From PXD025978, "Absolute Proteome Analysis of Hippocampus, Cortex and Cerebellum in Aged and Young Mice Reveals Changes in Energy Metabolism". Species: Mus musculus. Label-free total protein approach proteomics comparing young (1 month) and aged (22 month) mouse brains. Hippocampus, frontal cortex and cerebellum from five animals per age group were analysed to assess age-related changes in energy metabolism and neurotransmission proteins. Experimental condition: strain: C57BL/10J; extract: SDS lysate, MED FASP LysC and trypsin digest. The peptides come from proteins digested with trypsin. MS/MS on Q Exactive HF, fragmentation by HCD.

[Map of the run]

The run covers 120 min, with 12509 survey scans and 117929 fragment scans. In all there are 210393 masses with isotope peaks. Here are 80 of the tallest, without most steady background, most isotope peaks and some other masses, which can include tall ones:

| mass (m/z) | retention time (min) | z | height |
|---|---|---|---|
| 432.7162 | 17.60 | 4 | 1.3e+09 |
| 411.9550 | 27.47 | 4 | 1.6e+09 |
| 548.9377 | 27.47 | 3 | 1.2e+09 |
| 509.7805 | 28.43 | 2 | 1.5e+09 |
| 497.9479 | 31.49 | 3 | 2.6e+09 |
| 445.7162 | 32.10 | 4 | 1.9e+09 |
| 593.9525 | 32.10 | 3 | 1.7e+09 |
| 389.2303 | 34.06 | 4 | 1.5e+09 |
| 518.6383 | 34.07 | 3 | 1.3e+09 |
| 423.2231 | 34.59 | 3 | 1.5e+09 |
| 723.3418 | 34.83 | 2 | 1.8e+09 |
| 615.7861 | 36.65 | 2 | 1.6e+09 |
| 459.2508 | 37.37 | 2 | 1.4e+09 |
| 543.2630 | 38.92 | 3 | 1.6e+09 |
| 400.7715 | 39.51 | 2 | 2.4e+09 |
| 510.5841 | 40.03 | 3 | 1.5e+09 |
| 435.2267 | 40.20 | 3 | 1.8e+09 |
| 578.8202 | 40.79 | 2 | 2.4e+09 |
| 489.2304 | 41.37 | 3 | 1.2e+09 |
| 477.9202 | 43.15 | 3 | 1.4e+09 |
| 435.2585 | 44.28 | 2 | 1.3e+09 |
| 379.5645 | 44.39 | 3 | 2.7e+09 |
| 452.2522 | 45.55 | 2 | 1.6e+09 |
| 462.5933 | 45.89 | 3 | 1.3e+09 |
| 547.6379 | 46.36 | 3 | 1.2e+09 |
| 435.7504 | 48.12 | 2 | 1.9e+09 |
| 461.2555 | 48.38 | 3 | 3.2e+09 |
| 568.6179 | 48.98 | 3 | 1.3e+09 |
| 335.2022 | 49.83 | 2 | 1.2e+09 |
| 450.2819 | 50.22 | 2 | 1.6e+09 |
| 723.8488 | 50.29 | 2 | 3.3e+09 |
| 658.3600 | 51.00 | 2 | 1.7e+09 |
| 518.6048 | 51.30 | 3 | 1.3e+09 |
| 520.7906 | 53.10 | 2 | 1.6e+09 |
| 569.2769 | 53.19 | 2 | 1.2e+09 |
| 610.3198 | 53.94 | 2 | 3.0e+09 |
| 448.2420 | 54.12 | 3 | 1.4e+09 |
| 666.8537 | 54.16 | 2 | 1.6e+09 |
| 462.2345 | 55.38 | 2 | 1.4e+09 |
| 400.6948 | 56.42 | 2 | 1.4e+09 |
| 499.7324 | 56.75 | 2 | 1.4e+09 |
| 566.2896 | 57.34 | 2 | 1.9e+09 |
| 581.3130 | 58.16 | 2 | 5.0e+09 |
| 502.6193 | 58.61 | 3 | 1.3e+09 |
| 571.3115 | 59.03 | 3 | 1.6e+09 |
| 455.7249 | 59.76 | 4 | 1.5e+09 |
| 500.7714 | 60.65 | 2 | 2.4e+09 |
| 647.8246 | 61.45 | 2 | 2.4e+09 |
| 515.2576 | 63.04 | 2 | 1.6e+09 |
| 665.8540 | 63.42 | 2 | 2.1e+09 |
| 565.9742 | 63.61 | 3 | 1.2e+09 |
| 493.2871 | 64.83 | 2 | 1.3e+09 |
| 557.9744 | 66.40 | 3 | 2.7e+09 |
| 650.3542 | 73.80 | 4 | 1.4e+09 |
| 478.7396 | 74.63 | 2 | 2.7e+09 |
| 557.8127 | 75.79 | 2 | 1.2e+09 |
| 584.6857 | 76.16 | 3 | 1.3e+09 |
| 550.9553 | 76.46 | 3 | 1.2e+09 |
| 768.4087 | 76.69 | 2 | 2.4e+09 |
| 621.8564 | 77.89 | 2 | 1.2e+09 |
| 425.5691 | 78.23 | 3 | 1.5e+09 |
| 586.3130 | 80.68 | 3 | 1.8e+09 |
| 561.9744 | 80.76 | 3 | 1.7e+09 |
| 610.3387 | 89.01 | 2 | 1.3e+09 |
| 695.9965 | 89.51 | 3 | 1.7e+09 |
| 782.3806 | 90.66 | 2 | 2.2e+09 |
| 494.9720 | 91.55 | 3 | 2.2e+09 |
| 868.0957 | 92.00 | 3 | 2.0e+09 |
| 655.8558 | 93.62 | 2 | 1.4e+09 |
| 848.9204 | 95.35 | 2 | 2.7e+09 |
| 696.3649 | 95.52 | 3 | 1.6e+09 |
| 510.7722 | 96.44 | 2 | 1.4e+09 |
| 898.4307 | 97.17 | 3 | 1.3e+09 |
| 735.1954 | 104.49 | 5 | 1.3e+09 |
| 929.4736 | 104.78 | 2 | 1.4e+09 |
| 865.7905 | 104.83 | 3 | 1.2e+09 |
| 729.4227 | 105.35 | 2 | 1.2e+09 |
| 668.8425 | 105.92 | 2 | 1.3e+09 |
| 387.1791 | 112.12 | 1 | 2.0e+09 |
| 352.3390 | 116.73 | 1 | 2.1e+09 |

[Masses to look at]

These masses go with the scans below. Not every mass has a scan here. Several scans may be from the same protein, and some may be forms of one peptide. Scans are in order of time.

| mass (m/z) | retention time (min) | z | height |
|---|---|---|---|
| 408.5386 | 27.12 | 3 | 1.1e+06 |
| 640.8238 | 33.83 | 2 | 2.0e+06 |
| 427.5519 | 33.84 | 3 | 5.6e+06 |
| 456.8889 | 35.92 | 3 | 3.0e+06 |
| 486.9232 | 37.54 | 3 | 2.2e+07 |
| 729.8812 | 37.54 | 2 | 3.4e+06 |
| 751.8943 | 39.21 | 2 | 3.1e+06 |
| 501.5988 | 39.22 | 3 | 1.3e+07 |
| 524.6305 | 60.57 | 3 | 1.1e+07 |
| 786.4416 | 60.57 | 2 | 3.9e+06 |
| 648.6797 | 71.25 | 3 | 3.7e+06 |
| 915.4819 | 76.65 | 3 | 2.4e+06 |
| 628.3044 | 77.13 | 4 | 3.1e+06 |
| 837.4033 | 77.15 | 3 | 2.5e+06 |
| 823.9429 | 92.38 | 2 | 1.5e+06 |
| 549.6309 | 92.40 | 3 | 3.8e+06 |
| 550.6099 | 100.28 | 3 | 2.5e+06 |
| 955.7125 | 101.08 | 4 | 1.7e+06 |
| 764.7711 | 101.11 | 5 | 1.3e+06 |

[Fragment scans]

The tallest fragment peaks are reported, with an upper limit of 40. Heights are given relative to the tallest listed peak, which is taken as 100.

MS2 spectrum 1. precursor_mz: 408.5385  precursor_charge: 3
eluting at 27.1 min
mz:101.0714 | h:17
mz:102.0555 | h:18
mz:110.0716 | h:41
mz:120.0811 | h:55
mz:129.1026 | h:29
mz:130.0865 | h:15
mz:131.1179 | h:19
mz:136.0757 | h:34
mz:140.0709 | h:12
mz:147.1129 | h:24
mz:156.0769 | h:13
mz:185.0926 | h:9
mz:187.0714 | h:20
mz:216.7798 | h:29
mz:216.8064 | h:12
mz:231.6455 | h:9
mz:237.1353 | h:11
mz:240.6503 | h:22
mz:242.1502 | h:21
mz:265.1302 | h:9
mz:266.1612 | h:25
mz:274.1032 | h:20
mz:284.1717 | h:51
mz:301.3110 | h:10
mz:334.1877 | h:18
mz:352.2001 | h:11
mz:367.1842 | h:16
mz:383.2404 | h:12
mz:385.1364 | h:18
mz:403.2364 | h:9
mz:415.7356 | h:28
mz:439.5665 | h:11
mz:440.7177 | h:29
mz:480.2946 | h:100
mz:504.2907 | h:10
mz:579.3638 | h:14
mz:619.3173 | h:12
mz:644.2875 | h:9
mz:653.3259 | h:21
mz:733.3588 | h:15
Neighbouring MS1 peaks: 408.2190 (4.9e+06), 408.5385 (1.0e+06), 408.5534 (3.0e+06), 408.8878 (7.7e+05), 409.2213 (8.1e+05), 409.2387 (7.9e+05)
First choice: ETLFNDSRNK - 99%
Protein: GRIP1-associated protein 1 (Gripap1, Q8VD04)
Fragment assignments: 102.06 is a1; 120.08 is F immonium; 129.10 is y1-H2O; 130.09 is y1-NH3; 147.11 is y1; 367.18 is y6^2; 440.72 is y7^2; 504.29 is y4; 619.32 is y5; 733.36 is y6

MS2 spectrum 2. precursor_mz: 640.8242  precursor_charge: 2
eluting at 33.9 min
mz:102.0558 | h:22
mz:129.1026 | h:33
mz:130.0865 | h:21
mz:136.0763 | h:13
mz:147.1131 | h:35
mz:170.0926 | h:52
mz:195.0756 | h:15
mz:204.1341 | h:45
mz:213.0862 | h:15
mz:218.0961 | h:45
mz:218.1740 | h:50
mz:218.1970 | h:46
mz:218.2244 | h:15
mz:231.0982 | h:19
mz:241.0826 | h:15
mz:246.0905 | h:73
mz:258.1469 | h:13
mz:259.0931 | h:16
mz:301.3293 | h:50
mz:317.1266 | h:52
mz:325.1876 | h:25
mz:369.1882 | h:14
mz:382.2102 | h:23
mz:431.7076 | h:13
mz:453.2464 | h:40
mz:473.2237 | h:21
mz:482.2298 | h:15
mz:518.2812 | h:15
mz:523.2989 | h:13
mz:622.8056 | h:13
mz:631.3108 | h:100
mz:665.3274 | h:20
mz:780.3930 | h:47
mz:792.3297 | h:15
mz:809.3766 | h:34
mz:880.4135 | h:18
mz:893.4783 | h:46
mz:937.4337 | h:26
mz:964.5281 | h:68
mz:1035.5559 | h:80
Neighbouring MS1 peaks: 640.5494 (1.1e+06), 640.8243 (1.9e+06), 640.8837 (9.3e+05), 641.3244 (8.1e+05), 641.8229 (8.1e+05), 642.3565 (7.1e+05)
First choice: NMAALQERYGK - 99%
Protein: GRIP1-associated protein 1 (Gripap1, Q8VD04)
Fragment assignments: 102.06 is E immonium; 129.10 is y1-H2O; 130.09 is y1-NH3; 136.08 is Y immonium; 147.11 is y1; 204.13 is y2; 218.10 is a2; 246.09 is b2; 317.13 is b3; 518.28 is y9^2; 523.30 is y4; 780.39 is y6; 893.48 is y7; 964.53 is y8; 1035.56 is y9

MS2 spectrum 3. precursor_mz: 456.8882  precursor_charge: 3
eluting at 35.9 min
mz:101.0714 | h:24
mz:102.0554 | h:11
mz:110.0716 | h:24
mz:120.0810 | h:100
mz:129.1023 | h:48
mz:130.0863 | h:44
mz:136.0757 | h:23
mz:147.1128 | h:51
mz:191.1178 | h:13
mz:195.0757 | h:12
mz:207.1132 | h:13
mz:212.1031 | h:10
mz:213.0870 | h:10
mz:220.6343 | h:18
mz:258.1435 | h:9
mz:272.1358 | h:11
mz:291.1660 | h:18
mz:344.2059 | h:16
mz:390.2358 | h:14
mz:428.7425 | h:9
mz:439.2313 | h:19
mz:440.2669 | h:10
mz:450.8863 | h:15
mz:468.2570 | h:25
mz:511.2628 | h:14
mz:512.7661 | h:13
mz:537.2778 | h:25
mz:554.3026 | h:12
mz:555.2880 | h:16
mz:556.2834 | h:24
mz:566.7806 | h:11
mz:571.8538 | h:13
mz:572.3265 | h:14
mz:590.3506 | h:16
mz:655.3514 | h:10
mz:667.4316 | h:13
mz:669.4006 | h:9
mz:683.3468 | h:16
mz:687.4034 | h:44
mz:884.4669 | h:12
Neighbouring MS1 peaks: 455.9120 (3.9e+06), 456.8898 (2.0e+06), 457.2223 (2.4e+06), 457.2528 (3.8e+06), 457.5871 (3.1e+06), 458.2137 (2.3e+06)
First choice: QESFCRLQTEK - 90%
Protein: GRIP1-associated protein 1 (Gripap1, Q8VD04)
Fragment assignments: 101.07 is a1; 102.06 is E immonium; 120.08 is F immonium; 129.10 is y1-H2O; 130.09 is y1-NH3; 147.11 is y1; 258.14 is y2-H2O; 439.23 is y7^2; 450.89 is parent-H2O^3; 512.77 is y8^2; 556.28 is y9^2
Looks chimeric with: DRPVSQPSLVGSK (3+, m/z 457.25): 272.14 is b2; 291.17 is y3; 390.24 is y4; 468.26 is b4; 555.29 is b5; 590.35 is y6; 683.35 is b6; 687.40 is y7

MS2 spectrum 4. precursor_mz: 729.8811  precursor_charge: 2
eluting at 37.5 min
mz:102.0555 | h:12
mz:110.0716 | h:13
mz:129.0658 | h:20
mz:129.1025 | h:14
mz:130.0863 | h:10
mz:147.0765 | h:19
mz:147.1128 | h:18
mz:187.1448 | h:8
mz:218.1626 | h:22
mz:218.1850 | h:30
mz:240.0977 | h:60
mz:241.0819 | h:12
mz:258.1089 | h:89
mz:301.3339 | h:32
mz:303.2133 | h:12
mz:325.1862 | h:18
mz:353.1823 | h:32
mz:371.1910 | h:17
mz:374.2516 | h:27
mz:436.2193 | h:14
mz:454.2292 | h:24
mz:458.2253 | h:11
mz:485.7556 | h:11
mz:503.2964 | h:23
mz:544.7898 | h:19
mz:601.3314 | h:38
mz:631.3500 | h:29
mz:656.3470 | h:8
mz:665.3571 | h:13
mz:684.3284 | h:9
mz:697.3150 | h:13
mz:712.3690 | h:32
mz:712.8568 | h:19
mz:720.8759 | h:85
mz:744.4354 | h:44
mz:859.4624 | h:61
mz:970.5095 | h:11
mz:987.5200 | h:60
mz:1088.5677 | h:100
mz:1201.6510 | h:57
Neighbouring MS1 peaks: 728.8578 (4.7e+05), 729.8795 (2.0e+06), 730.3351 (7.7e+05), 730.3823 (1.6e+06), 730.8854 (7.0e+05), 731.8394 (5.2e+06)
First choice: EQLTQDLQEARK - 99%
Protein: GRIP1-associated protein 1 (Gripap1, Q8VD04)
Fragment assignments: 102.06 is a1; 129.10 is y1-H2O; 130.09 is y1-NH3; 147.11 is y1; 240.10 is b2-H2O; 241.08 is b2-NH3; 258.11 is b2; 303.21 is y2; 353.18 is b3-H2O; 371.19 is b3; 374.25 is y3; 454.23 is b4-H2O; 458.23 is internal LTQD; 485.76 is y8-NH3^2; 503.30 is y4; 544.79 is y9^2; 601.33 is y10^2; 631.35 is y5; 656.35 is y11-H2O^2; 665.36 is y11^2; 697.32 is b6-H2O; 720.88 is parent-H2O^2; 744.44 is y6; 859.46 is y7; 987.52 is y8; 1088.57 is y9; 1201.65 is y10

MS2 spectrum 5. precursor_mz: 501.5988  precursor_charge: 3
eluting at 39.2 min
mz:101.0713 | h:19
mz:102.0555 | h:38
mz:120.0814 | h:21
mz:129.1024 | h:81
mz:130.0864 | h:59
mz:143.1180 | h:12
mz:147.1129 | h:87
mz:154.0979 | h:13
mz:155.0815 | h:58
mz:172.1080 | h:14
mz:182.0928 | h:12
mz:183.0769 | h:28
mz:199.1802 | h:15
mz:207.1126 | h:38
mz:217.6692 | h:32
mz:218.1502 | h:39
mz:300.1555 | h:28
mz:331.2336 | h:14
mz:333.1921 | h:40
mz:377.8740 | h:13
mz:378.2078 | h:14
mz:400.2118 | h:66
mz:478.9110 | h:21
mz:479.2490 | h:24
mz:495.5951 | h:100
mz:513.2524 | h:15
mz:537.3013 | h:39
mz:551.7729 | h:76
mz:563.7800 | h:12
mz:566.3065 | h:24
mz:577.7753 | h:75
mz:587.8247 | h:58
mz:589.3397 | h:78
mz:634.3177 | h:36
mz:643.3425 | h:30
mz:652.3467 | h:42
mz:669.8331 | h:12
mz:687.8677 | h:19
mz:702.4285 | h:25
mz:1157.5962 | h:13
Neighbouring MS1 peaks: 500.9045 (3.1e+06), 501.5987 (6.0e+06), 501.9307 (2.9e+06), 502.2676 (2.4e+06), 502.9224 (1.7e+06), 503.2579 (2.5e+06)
First choice: QAETSRLQEELAK - 99%
Protein: GRIP1-associated protein 1 (Gripap1, Q8VD04)
Fragment assignments: 101.07 is a1; 102.06 is E immonium; 129.10 is y1-H2O; 130.09 is y1-NH3; 147.11 is y1; 172.11 is a2; 182.09 is b2-H2O; 183.08 is b2-NH3; 218.15 is y2; 331.23 is y3; 495.60 is parent-H2O^3; 513.25 is b9-H2O^2; 537.30 is y9^2; 577.78 is b10-H2O^2; 587.82 is y10^2; 634.32 is b11-H2O^2; 643.34 is y11-H2O^2; 652.35 is y11^2; 669.83 is b12-H2O^2; 687.87 is y12^2

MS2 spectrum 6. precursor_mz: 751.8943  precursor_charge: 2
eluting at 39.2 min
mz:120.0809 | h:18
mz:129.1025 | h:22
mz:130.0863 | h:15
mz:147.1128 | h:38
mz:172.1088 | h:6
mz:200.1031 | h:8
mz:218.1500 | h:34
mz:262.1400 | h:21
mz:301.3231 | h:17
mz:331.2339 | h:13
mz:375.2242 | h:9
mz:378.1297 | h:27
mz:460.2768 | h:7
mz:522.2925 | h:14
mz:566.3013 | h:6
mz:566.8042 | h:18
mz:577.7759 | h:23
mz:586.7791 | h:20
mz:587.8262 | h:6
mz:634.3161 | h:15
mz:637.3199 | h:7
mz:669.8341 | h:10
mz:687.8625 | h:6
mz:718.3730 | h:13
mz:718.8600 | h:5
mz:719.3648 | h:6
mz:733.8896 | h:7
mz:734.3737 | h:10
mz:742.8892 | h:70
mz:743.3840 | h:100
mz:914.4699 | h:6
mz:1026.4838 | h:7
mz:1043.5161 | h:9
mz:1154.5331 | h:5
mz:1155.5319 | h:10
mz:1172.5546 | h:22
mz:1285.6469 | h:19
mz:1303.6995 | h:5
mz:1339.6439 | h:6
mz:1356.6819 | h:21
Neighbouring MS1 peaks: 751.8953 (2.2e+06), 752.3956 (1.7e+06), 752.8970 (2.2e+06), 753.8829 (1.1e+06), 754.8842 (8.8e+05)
Same neutral mass as scan 5, at another charge and at about the same time. Recurring here: scan 5's y1, y2, y3, y10^2 and y12^2.
First choice: QAETSRLQEELAK - 99%
Protein: GRIP1-associated protein 1 (Gripap1, Q8VD04)
Fragment assignments: 129.10 is y1-H2O; 130.09 is y1-NH3; 147.11 is y1; 172.11 is a2; 200.10 is b2; 218.15 is y2; 331.23 is y3; 460.28 is y4; 577.78 is b10-H2O^2; 586.78 is b10^2; 587.83 is y10^2; 634.32 is b11-H2O^2; 669.83 is b12-H2O^2; 687.86 is y12^2; 742.89 is parent-H2O^2; 743.38 is parent-NH3^2; 914.47 is b8; 1026.48 is b9-NH3; 1043.52 is b9; 1155.53 is b10-NH3; 1172.55 is b10; 1285.65 is b11; 1339.64 is b12-NH3; 1356.68 is b12

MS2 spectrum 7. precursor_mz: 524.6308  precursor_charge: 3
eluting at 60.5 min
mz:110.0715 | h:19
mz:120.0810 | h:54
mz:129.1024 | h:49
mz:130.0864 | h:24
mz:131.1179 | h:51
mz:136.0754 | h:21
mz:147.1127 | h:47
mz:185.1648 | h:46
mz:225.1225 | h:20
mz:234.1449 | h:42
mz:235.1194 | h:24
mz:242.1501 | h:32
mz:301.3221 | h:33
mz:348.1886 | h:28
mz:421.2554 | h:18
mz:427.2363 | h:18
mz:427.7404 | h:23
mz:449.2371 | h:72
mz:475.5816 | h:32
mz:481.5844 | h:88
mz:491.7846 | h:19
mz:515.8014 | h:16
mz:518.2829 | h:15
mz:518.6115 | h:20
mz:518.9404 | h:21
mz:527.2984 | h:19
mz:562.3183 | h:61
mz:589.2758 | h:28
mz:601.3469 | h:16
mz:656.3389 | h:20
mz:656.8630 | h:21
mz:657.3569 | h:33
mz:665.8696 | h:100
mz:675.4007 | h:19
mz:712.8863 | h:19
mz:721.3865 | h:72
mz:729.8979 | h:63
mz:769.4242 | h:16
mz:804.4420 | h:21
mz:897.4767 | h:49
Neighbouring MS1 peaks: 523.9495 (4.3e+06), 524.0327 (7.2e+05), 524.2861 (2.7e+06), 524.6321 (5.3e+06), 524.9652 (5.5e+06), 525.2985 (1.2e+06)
First choice: LQERLQEILTNSK - 99%
Protein: GRIP1-associated protein 1 (Gripap1, Q8VD04)
Fragment assignments: 129.10 is y1-H2O; 130.09 is y1-NH3; 147.11 is y1; 225.12 is y4^2; 234.14 is y2; 242.15 is b2; 348.19 is y3; 449.24 is y4; 527.30 is b4; 562.32 is y5; 601.35 is y10^2; 656.86 is y11-H2O^2; 657.36 is y11-NH3^2; 665.87 is y11^2; 675.40 is y6; 721.39 is y12-NH3^2; 729.90 is y12^2; 804.44 is y7; 897.48 is b7

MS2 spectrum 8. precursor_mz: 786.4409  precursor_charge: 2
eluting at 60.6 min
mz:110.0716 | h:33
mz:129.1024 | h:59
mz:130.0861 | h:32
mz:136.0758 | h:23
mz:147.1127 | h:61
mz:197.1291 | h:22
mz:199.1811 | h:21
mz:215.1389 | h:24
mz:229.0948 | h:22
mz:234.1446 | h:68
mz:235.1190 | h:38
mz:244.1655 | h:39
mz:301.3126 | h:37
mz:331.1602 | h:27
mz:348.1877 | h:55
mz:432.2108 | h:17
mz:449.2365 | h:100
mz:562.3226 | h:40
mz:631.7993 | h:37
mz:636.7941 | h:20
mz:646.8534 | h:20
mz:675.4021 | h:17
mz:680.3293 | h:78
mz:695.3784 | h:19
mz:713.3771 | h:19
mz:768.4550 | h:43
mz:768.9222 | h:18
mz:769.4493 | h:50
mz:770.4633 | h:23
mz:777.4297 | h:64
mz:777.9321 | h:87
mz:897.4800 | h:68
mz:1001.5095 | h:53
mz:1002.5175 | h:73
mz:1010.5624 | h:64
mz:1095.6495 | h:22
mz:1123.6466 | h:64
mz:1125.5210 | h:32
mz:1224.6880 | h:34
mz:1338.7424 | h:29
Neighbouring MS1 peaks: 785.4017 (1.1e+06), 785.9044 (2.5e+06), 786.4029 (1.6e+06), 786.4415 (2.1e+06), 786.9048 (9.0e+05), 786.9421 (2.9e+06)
The same neutral mass as scan 7, at another charge and at about the same time. Recurring here: that scan's b7, y1, y2, y3, y4, y5 and y6.
First choice: LQERLQEILTNSK - 99%
Protein: GRIP1-associated protein 1 (Gripap1, Q8VD04)
Fragment assignments: 129.10 is y1-H2O; 130.09 is y1-NH3; 147.11 is y1; 197.13 is internal LT-H2O; 215.14 is internal LT; 234.14 is y2; 331.16 is y3-NH3; 348.19 is y3; 432.21 is y4-NH3; 449.24 is y4; 562.32 is y5; 675.40 is y6; 777.43 is parent-H2O^2; 777.93 is parent-NH3^2; 897.48 is b7; 1010.56 is b8; 1095.65 is a9; 1123.65 is b9; 1224.69 is b10; 1338.74 is b11

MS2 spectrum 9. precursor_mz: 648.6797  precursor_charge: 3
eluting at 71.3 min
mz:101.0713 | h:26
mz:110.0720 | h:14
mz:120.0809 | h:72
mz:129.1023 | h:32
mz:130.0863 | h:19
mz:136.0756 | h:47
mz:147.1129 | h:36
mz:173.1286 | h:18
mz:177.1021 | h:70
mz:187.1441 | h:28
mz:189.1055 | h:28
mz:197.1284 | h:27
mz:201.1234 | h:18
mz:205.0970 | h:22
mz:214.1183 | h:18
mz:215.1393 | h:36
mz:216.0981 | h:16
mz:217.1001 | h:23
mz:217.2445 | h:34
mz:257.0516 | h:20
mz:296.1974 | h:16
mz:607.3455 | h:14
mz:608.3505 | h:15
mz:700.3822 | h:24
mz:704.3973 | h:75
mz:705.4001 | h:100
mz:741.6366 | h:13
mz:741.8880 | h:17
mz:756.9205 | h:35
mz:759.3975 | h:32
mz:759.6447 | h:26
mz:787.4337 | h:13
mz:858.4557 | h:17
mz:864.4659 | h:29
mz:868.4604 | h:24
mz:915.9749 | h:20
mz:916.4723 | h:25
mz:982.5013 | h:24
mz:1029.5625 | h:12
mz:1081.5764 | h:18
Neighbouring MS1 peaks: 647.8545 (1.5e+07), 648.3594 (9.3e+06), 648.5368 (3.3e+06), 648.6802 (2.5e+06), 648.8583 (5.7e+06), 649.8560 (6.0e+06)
First choice: LCSQLEQLELENRQLK - 90%
Protein: GRIP1-associated protein 1 (Gripap1, Q8VD04)
Fragment assignments: 101.07 is Q immonium; 129.10 is y1-H2O; 130.09 is y1-NH3; 147.11 is y1; 189.11 is a2; 217.10 is b2; 700.38 is y11^2; 756.92 is y12^2; 787.43 is y6; 864.47 is y14^2; 915.97 is y15^2; 916.47 is y15^2 isotope; 1029.56 is y8

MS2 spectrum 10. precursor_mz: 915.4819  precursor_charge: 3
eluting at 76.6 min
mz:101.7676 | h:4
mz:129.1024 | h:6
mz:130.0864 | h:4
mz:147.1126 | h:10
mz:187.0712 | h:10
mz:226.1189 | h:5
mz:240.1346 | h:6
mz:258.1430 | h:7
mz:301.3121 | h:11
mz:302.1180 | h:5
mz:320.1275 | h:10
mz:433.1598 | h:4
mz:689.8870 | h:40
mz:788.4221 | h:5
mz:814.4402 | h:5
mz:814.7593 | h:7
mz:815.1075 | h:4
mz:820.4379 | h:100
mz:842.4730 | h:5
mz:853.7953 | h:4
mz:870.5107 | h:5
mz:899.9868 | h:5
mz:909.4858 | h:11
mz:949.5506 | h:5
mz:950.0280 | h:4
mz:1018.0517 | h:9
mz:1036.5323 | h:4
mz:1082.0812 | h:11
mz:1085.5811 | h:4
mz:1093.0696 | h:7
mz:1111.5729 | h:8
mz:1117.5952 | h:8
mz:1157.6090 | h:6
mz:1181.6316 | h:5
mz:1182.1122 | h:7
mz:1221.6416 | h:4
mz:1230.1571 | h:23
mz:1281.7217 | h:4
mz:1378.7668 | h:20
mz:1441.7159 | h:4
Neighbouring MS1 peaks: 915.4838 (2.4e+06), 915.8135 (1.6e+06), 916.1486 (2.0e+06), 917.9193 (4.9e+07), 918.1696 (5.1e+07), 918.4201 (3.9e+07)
First choice: EGVPGAAGAHVDGELLRLQAENTALQK - 90%
Protein: GRIP1-associated protein 1 (Gripap1, Q8VD04)
Fragment assignments: 129.10 is y1-H2O; 130.09 is y1-NH3; 147.11 is y1; 187.07 is b2; 226.12 is internal PGA; 258.14 is a3; 820.44 is y24^3; 842.47 is y15^2; 899.99 is y16^2; 909.49 is parent-H2O^3; 1018.05 is y18^2; 1082.08 is y20^2; 1117.60 is y21^2; 1181.63 is y23^2; 1221.64 is y24-NH3^2; 1230.16 is y24^2

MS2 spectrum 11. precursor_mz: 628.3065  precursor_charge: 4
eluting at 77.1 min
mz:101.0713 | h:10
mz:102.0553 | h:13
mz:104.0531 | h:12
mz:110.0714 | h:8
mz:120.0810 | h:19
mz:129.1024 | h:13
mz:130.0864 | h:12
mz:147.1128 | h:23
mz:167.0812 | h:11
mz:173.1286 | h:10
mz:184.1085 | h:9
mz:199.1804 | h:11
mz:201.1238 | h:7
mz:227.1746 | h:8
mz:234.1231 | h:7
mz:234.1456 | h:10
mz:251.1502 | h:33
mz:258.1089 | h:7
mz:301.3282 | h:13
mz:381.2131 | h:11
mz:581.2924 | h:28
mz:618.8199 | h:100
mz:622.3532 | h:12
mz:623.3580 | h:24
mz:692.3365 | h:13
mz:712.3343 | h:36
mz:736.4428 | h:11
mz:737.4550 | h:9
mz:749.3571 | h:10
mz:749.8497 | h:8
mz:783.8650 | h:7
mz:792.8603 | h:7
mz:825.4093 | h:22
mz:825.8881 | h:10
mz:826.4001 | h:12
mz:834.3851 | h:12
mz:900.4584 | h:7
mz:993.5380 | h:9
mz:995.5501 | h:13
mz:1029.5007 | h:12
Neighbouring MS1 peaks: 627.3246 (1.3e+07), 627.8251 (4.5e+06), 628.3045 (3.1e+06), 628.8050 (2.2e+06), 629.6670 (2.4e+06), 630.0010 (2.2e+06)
First choice: LHSQEEDFRLQNSTLMAEFSK - 99%
Protein: GRIP1-associated protein 1 (Gripap1, Q8VD04)
Fragment assignments: 101.07 is Q immonium; 102.06 is E immonium; 104.05 is M immonium; 110.07 is H immonium; 120.08 is F immonium; 129.10 is y1-H2O; 130.09 is y1-NH3; 147.11 is y1; 234.15 is y2; 251.15 is b2; 258.11 is internal QE; 381.21 is y3; 581.29 is y5; 692.34 is b11^2; 712.33 is y6; 749.36 is b12^2; 783.87 is b13-H2O^2; 825.41 is y7; 834.39 is b14-H2O^2

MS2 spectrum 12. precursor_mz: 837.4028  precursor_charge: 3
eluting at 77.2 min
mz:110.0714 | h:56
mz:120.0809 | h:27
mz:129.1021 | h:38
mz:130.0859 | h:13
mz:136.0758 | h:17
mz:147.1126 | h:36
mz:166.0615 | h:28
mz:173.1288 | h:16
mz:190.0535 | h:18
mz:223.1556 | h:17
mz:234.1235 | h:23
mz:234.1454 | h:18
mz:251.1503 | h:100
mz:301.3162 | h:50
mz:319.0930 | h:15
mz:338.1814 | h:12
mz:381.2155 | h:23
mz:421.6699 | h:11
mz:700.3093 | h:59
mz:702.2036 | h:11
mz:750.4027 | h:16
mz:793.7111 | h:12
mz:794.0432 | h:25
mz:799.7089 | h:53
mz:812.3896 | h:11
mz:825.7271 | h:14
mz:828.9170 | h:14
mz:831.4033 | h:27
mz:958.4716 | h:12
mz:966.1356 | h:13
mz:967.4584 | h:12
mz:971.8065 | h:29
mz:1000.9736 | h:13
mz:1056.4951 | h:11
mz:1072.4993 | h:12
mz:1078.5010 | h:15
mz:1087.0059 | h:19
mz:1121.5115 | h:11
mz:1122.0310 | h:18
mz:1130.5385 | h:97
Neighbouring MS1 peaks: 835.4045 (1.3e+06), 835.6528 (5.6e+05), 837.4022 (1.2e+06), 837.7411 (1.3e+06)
The same neutral mass as scan 11, in a different charge state and at about the same time. Shared peaks include scan 11's b2, y1, y2 and y3.
First choice: LHSQEEDFRLQNSTLMAEFSK - 90%
Protein: GRIP1-associated protein 1 (Gripap1, Q8VD04)
Fragment assignments: 110.07 is H immonium; 120.08 is F immonium; 129.10 is y1-H2O; 130.09 is y1-NH3; 147.11 is y1; 223.16 is a2; 234.15 is y2; 251.15 is b2; 338.18 is b3; 381.22 is y3; 799.71 is y20^3; 831.40 is parent-H2O^3; 958.47 is y16^2; 1000.97 is b17^2; 1056.50 is b18-H2O^2; 1078.50 is y18-NH3^2; 1087.01 is y18^2; 1121.51 is y19-H2O^2; 1122.03 is y19-NH3^2; 1130.54 is y19^2

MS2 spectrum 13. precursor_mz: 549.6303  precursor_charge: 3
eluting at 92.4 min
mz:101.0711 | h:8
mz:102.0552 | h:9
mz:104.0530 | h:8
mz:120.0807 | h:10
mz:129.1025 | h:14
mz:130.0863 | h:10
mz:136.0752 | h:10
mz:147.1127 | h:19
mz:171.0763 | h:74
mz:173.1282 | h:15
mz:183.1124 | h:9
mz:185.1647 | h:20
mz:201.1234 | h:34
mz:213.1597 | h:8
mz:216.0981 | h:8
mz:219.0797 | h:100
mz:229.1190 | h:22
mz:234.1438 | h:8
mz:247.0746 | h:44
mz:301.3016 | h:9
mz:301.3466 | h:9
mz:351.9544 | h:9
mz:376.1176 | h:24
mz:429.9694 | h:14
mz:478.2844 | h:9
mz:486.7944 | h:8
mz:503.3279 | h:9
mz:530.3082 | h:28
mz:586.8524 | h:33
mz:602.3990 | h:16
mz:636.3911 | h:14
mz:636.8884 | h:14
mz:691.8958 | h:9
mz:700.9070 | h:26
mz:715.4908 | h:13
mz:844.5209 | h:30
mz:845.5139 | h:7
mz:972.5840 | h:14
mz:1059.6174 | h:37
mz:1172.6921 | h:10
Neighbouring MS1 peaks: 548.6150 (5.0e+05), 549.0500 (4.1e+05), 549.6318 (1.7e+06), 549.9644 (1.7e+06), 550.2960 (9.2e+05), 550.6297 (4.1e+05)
First choice: DMEVLSQEIVRLSK - 99%
Protein: GRIP1-associated protein 1 (Gripap1, Q8VD04)
Fragment assignments: 101.07 is Q immonium; 102.06 is E immonium; 104.05 is M immonium; 129.10 is y1-H2O; 130.09 is y1-NH3; 147.11 is y1; 173.13 is internal LS-CO; 183.11 is internal LS-H2O; 185.16 is internal VL-CO; 201.12 is internal LS; 213.16 is internal VL; 216.10 is internal SQ; 219.08 is a2; 229.12 is internal EV; 234.14 is y2; 247.07 is b2; 376.12 is b3; 478.28 is y8-NH3^2; 486.79 is y8^2; 503.33 is y4; 530.31 is y9^2; 586.85 is y10^2; 602.40 is y5; 636.39 is y11^2; 636.89 is y11^2 isotope; 691.90 is y12-H2O^2; 700.91 is y12^2; 715.49 is y6; 844.52 is y7; 972.58 is y8; 1059.62 is y9; 1172.69 is y10

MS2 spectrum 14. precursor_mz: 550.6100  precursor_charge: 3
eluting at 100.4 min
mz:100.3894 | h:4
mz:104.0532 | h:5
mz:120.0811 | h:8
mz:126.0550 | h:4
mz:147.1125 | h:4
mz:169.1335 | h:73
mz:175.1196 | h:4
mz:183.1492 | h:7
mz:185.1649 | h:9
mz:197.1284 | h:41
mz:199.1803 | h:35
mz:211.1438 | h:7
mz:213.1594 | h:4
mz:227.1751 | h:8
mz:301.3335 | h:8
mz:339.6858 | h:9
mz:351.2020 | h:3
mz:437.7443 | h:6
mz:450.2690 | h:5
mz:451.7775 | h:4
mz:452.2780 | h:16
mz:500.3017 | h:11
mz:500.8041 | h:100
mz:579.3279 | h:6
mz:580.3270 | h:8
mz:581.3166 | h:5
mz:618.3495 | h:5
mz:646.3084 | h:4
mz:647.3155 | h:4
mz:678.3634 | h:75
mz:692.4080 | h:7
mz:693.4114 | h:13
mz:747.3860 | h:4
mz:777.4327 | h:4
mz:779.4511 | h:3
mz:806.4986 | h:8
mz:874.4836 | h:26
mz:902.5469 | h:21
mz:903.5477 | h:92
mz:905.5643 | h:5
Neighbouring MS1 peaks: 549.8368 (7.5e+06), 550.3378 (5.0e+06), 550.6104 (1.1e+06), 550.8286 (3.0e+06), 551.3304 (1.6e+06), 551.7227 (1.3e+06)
First choice: VMLDELAMETLQEK - 60%
Protein: GRIP1-associated protein 1 (Gripap1, Q8VD04), if the peptide is right
Fragment assignments: 104.05 is M immonium; 147.11 is y1; 618.35 is y5; 747.39 is y6

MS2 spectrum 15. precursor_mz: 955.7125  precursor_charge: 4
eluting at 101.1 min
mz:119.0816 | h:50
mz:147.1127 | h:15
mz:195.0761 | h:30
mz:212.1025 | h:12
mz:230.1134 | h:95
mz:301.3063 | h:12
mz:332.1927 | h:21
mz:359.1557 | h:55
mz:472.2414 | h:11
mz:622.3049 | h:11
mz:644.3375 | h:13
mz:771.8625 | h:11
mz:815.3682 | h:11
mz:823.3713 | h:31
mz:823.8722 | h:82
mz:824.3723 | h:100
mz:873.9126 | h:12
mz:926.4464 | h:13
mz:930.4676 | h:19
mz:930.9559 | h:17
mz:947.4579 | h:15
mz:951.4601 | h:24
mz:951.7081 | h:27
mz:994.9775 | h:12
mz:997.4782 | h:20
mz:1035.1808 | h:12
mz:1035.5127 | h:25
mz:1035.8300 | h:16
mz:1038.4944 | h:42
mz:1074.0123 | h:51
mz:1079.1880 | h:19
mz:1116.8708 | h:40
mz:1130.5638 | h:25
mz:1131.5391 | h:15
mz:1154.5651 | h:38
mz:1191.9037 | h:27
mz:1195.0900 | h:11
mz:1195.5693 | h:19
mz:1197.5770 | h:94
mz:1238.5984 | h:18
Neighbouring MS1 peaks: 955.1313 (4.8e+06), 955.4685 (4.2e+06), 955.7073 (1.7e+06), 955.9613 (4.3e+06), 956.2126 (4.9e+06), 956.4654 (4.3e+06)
First choice: TQELNMLREQTSELASELQHRQAEYEELMGQK - 99%
Protein: GRIP1-associated protein 1 (Gripap1, Q8VD04)
Fragment assignments: 147.11 is y1; 212.10 is b2-H2O; 230.11 is b2; 332.19 is y3; 359.16 is b3; 472.24 is b4; 622.30 is b10^2; 771.86 is b13-H2O^2; 873.91 is y14^2; 951.46 is parent-NH3^4; 951.71 is parent-NH3^4 isotope; 994.98 is y16^2; 1035.18 is y26^3; 1035.51 is y26^3 isotope; 1038.49 is y17^2; 1074.01 is y18^2; 1116.87 is y28^3; 1130.56 is y19^2; 1154.57 is y29^3; 1197.58 is y30^3; 1238.60 is y21^2

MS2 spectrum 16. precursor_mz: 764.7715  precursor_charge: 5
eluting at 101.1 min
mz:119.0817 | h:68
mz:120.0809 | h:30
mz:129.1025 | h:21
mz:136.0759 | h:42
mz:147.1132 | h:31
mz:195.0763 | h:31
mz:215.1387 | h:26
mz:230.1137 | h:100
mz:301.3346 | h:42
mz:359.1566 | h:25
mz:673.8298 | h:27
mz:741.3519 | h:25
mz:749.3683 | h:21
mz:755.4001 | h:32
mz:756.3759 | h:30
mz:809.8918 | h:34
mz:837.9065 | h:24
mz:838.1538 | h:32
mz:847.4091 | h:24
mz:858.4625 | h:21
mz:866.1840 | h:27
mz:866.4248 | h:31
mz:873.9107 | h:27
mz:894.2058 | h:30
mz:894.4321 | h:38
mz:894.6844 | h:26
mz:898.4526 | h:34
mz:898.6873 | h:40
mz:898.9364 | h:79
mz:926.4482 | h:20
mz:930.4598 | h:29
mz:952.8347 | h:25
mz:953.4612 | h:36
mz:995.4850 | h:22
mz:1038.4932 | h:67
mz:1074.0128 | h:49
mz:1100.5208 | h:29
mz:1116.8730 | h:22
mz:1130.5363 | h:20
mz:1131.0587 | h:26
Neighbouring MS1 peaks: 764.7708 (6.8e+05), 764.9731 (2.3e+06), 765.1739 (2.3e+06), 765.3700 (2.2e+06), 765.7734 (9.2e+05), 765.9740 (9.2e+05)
The same neutral mass as scan 15, at another charge and at about the same time. Shared peaks include that scan's b2, b3, y1, y14^2, y17^2, y18^2 and y28^3.
First choice: TQELNMLREQTSELASELQHRQAEYEELMGQK - 90%
Protein: GRIP1-associated protein 1 (Gripap1, Q8VD04)
Fragment assignments: 129.10 is y1-H2O; 136.08 is Y immonium; 147.11 is y1; 230.11 is b2; 359.16 is b3; 741.35 is y12^2; 809.89 is y13^2; 873.91 is y14^2; 930.46 is y15^2; 1038.49 is y17^2; 1074.01 is y18^2; 1116.87 is y28^3

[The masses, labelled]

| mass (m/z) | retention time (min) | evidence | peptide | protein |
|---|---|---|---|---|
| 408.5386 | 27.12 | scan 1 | ETLFNDSRNK | Gripap1 |
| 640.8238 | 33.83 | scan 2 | NMAALQERYGK | Gripap1 |
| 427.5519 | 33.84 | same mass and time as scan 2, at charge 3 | NMAALQERYGK | Gripap1 |
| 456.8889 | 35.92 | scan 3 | QESFCRLQTEK | Gripap1 |
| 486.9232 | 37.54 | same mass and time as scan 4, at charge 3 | EQLTQDLQEARK | Gripap1 |
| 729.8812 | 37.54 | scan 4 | EQLTQDLQEARK | Gripap1 |
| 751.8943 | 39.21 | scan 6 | QAETSRLQEELAK | Gripap1 |
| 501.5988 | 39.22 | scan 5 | QAETSRLQEELAK | Gripap1 |
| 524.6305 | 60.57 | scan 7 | LQERLQEILTNSK | Gripap1 |
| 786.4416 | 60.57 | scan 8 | LQERLQEILTNSK | Gripap1 |
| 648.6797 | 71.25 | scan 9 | LCSQLEQLELENRQLK | Gripap1 |
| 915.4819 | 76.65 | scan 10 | EGVPGAAGAHVDGELLRLQAENTALQK | Gripap1 |
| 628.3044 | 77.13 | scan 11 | LHSQEEDFRLQNSTLMAEFSK | Gripap1 |
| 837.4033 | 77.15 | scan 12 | LHSQEEDFRLQNSTLMAEFSK | Gripap1 |
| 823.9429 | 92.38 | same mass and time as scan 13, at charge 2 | DMEVLSQEIVRLSK | Gripap1 |
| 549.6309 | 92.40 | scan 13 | DMEVLSQEIVRLSK | Gripap1 |
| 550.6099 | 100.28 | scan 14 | VMLDELAMETLQEK (uncertain) | Gripap1, if the peptide is right |
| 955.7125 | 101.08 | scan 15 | TQELNMLREQTSELASELQHRQAEYEELMGQK | Gripap1 |
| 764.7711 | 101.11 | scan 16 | TQELNMLREQTSELASELQHRQAEYEELMGQK | Gripap1 |

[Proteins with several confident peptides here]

- Scans 1, 2, 3, 4, 5, 6, 7, 8, 9, 10, 11, 12, 13, 15 and 16: 11 peptides of GRIP1-associated protein 1 (Gripap1, Q8VD04). These scans cover residues 82-156, 214-226, 235-255, 318-349, 378-389, 593-605 and 777-790 of its 806 residues. Scan 14 may belong here too.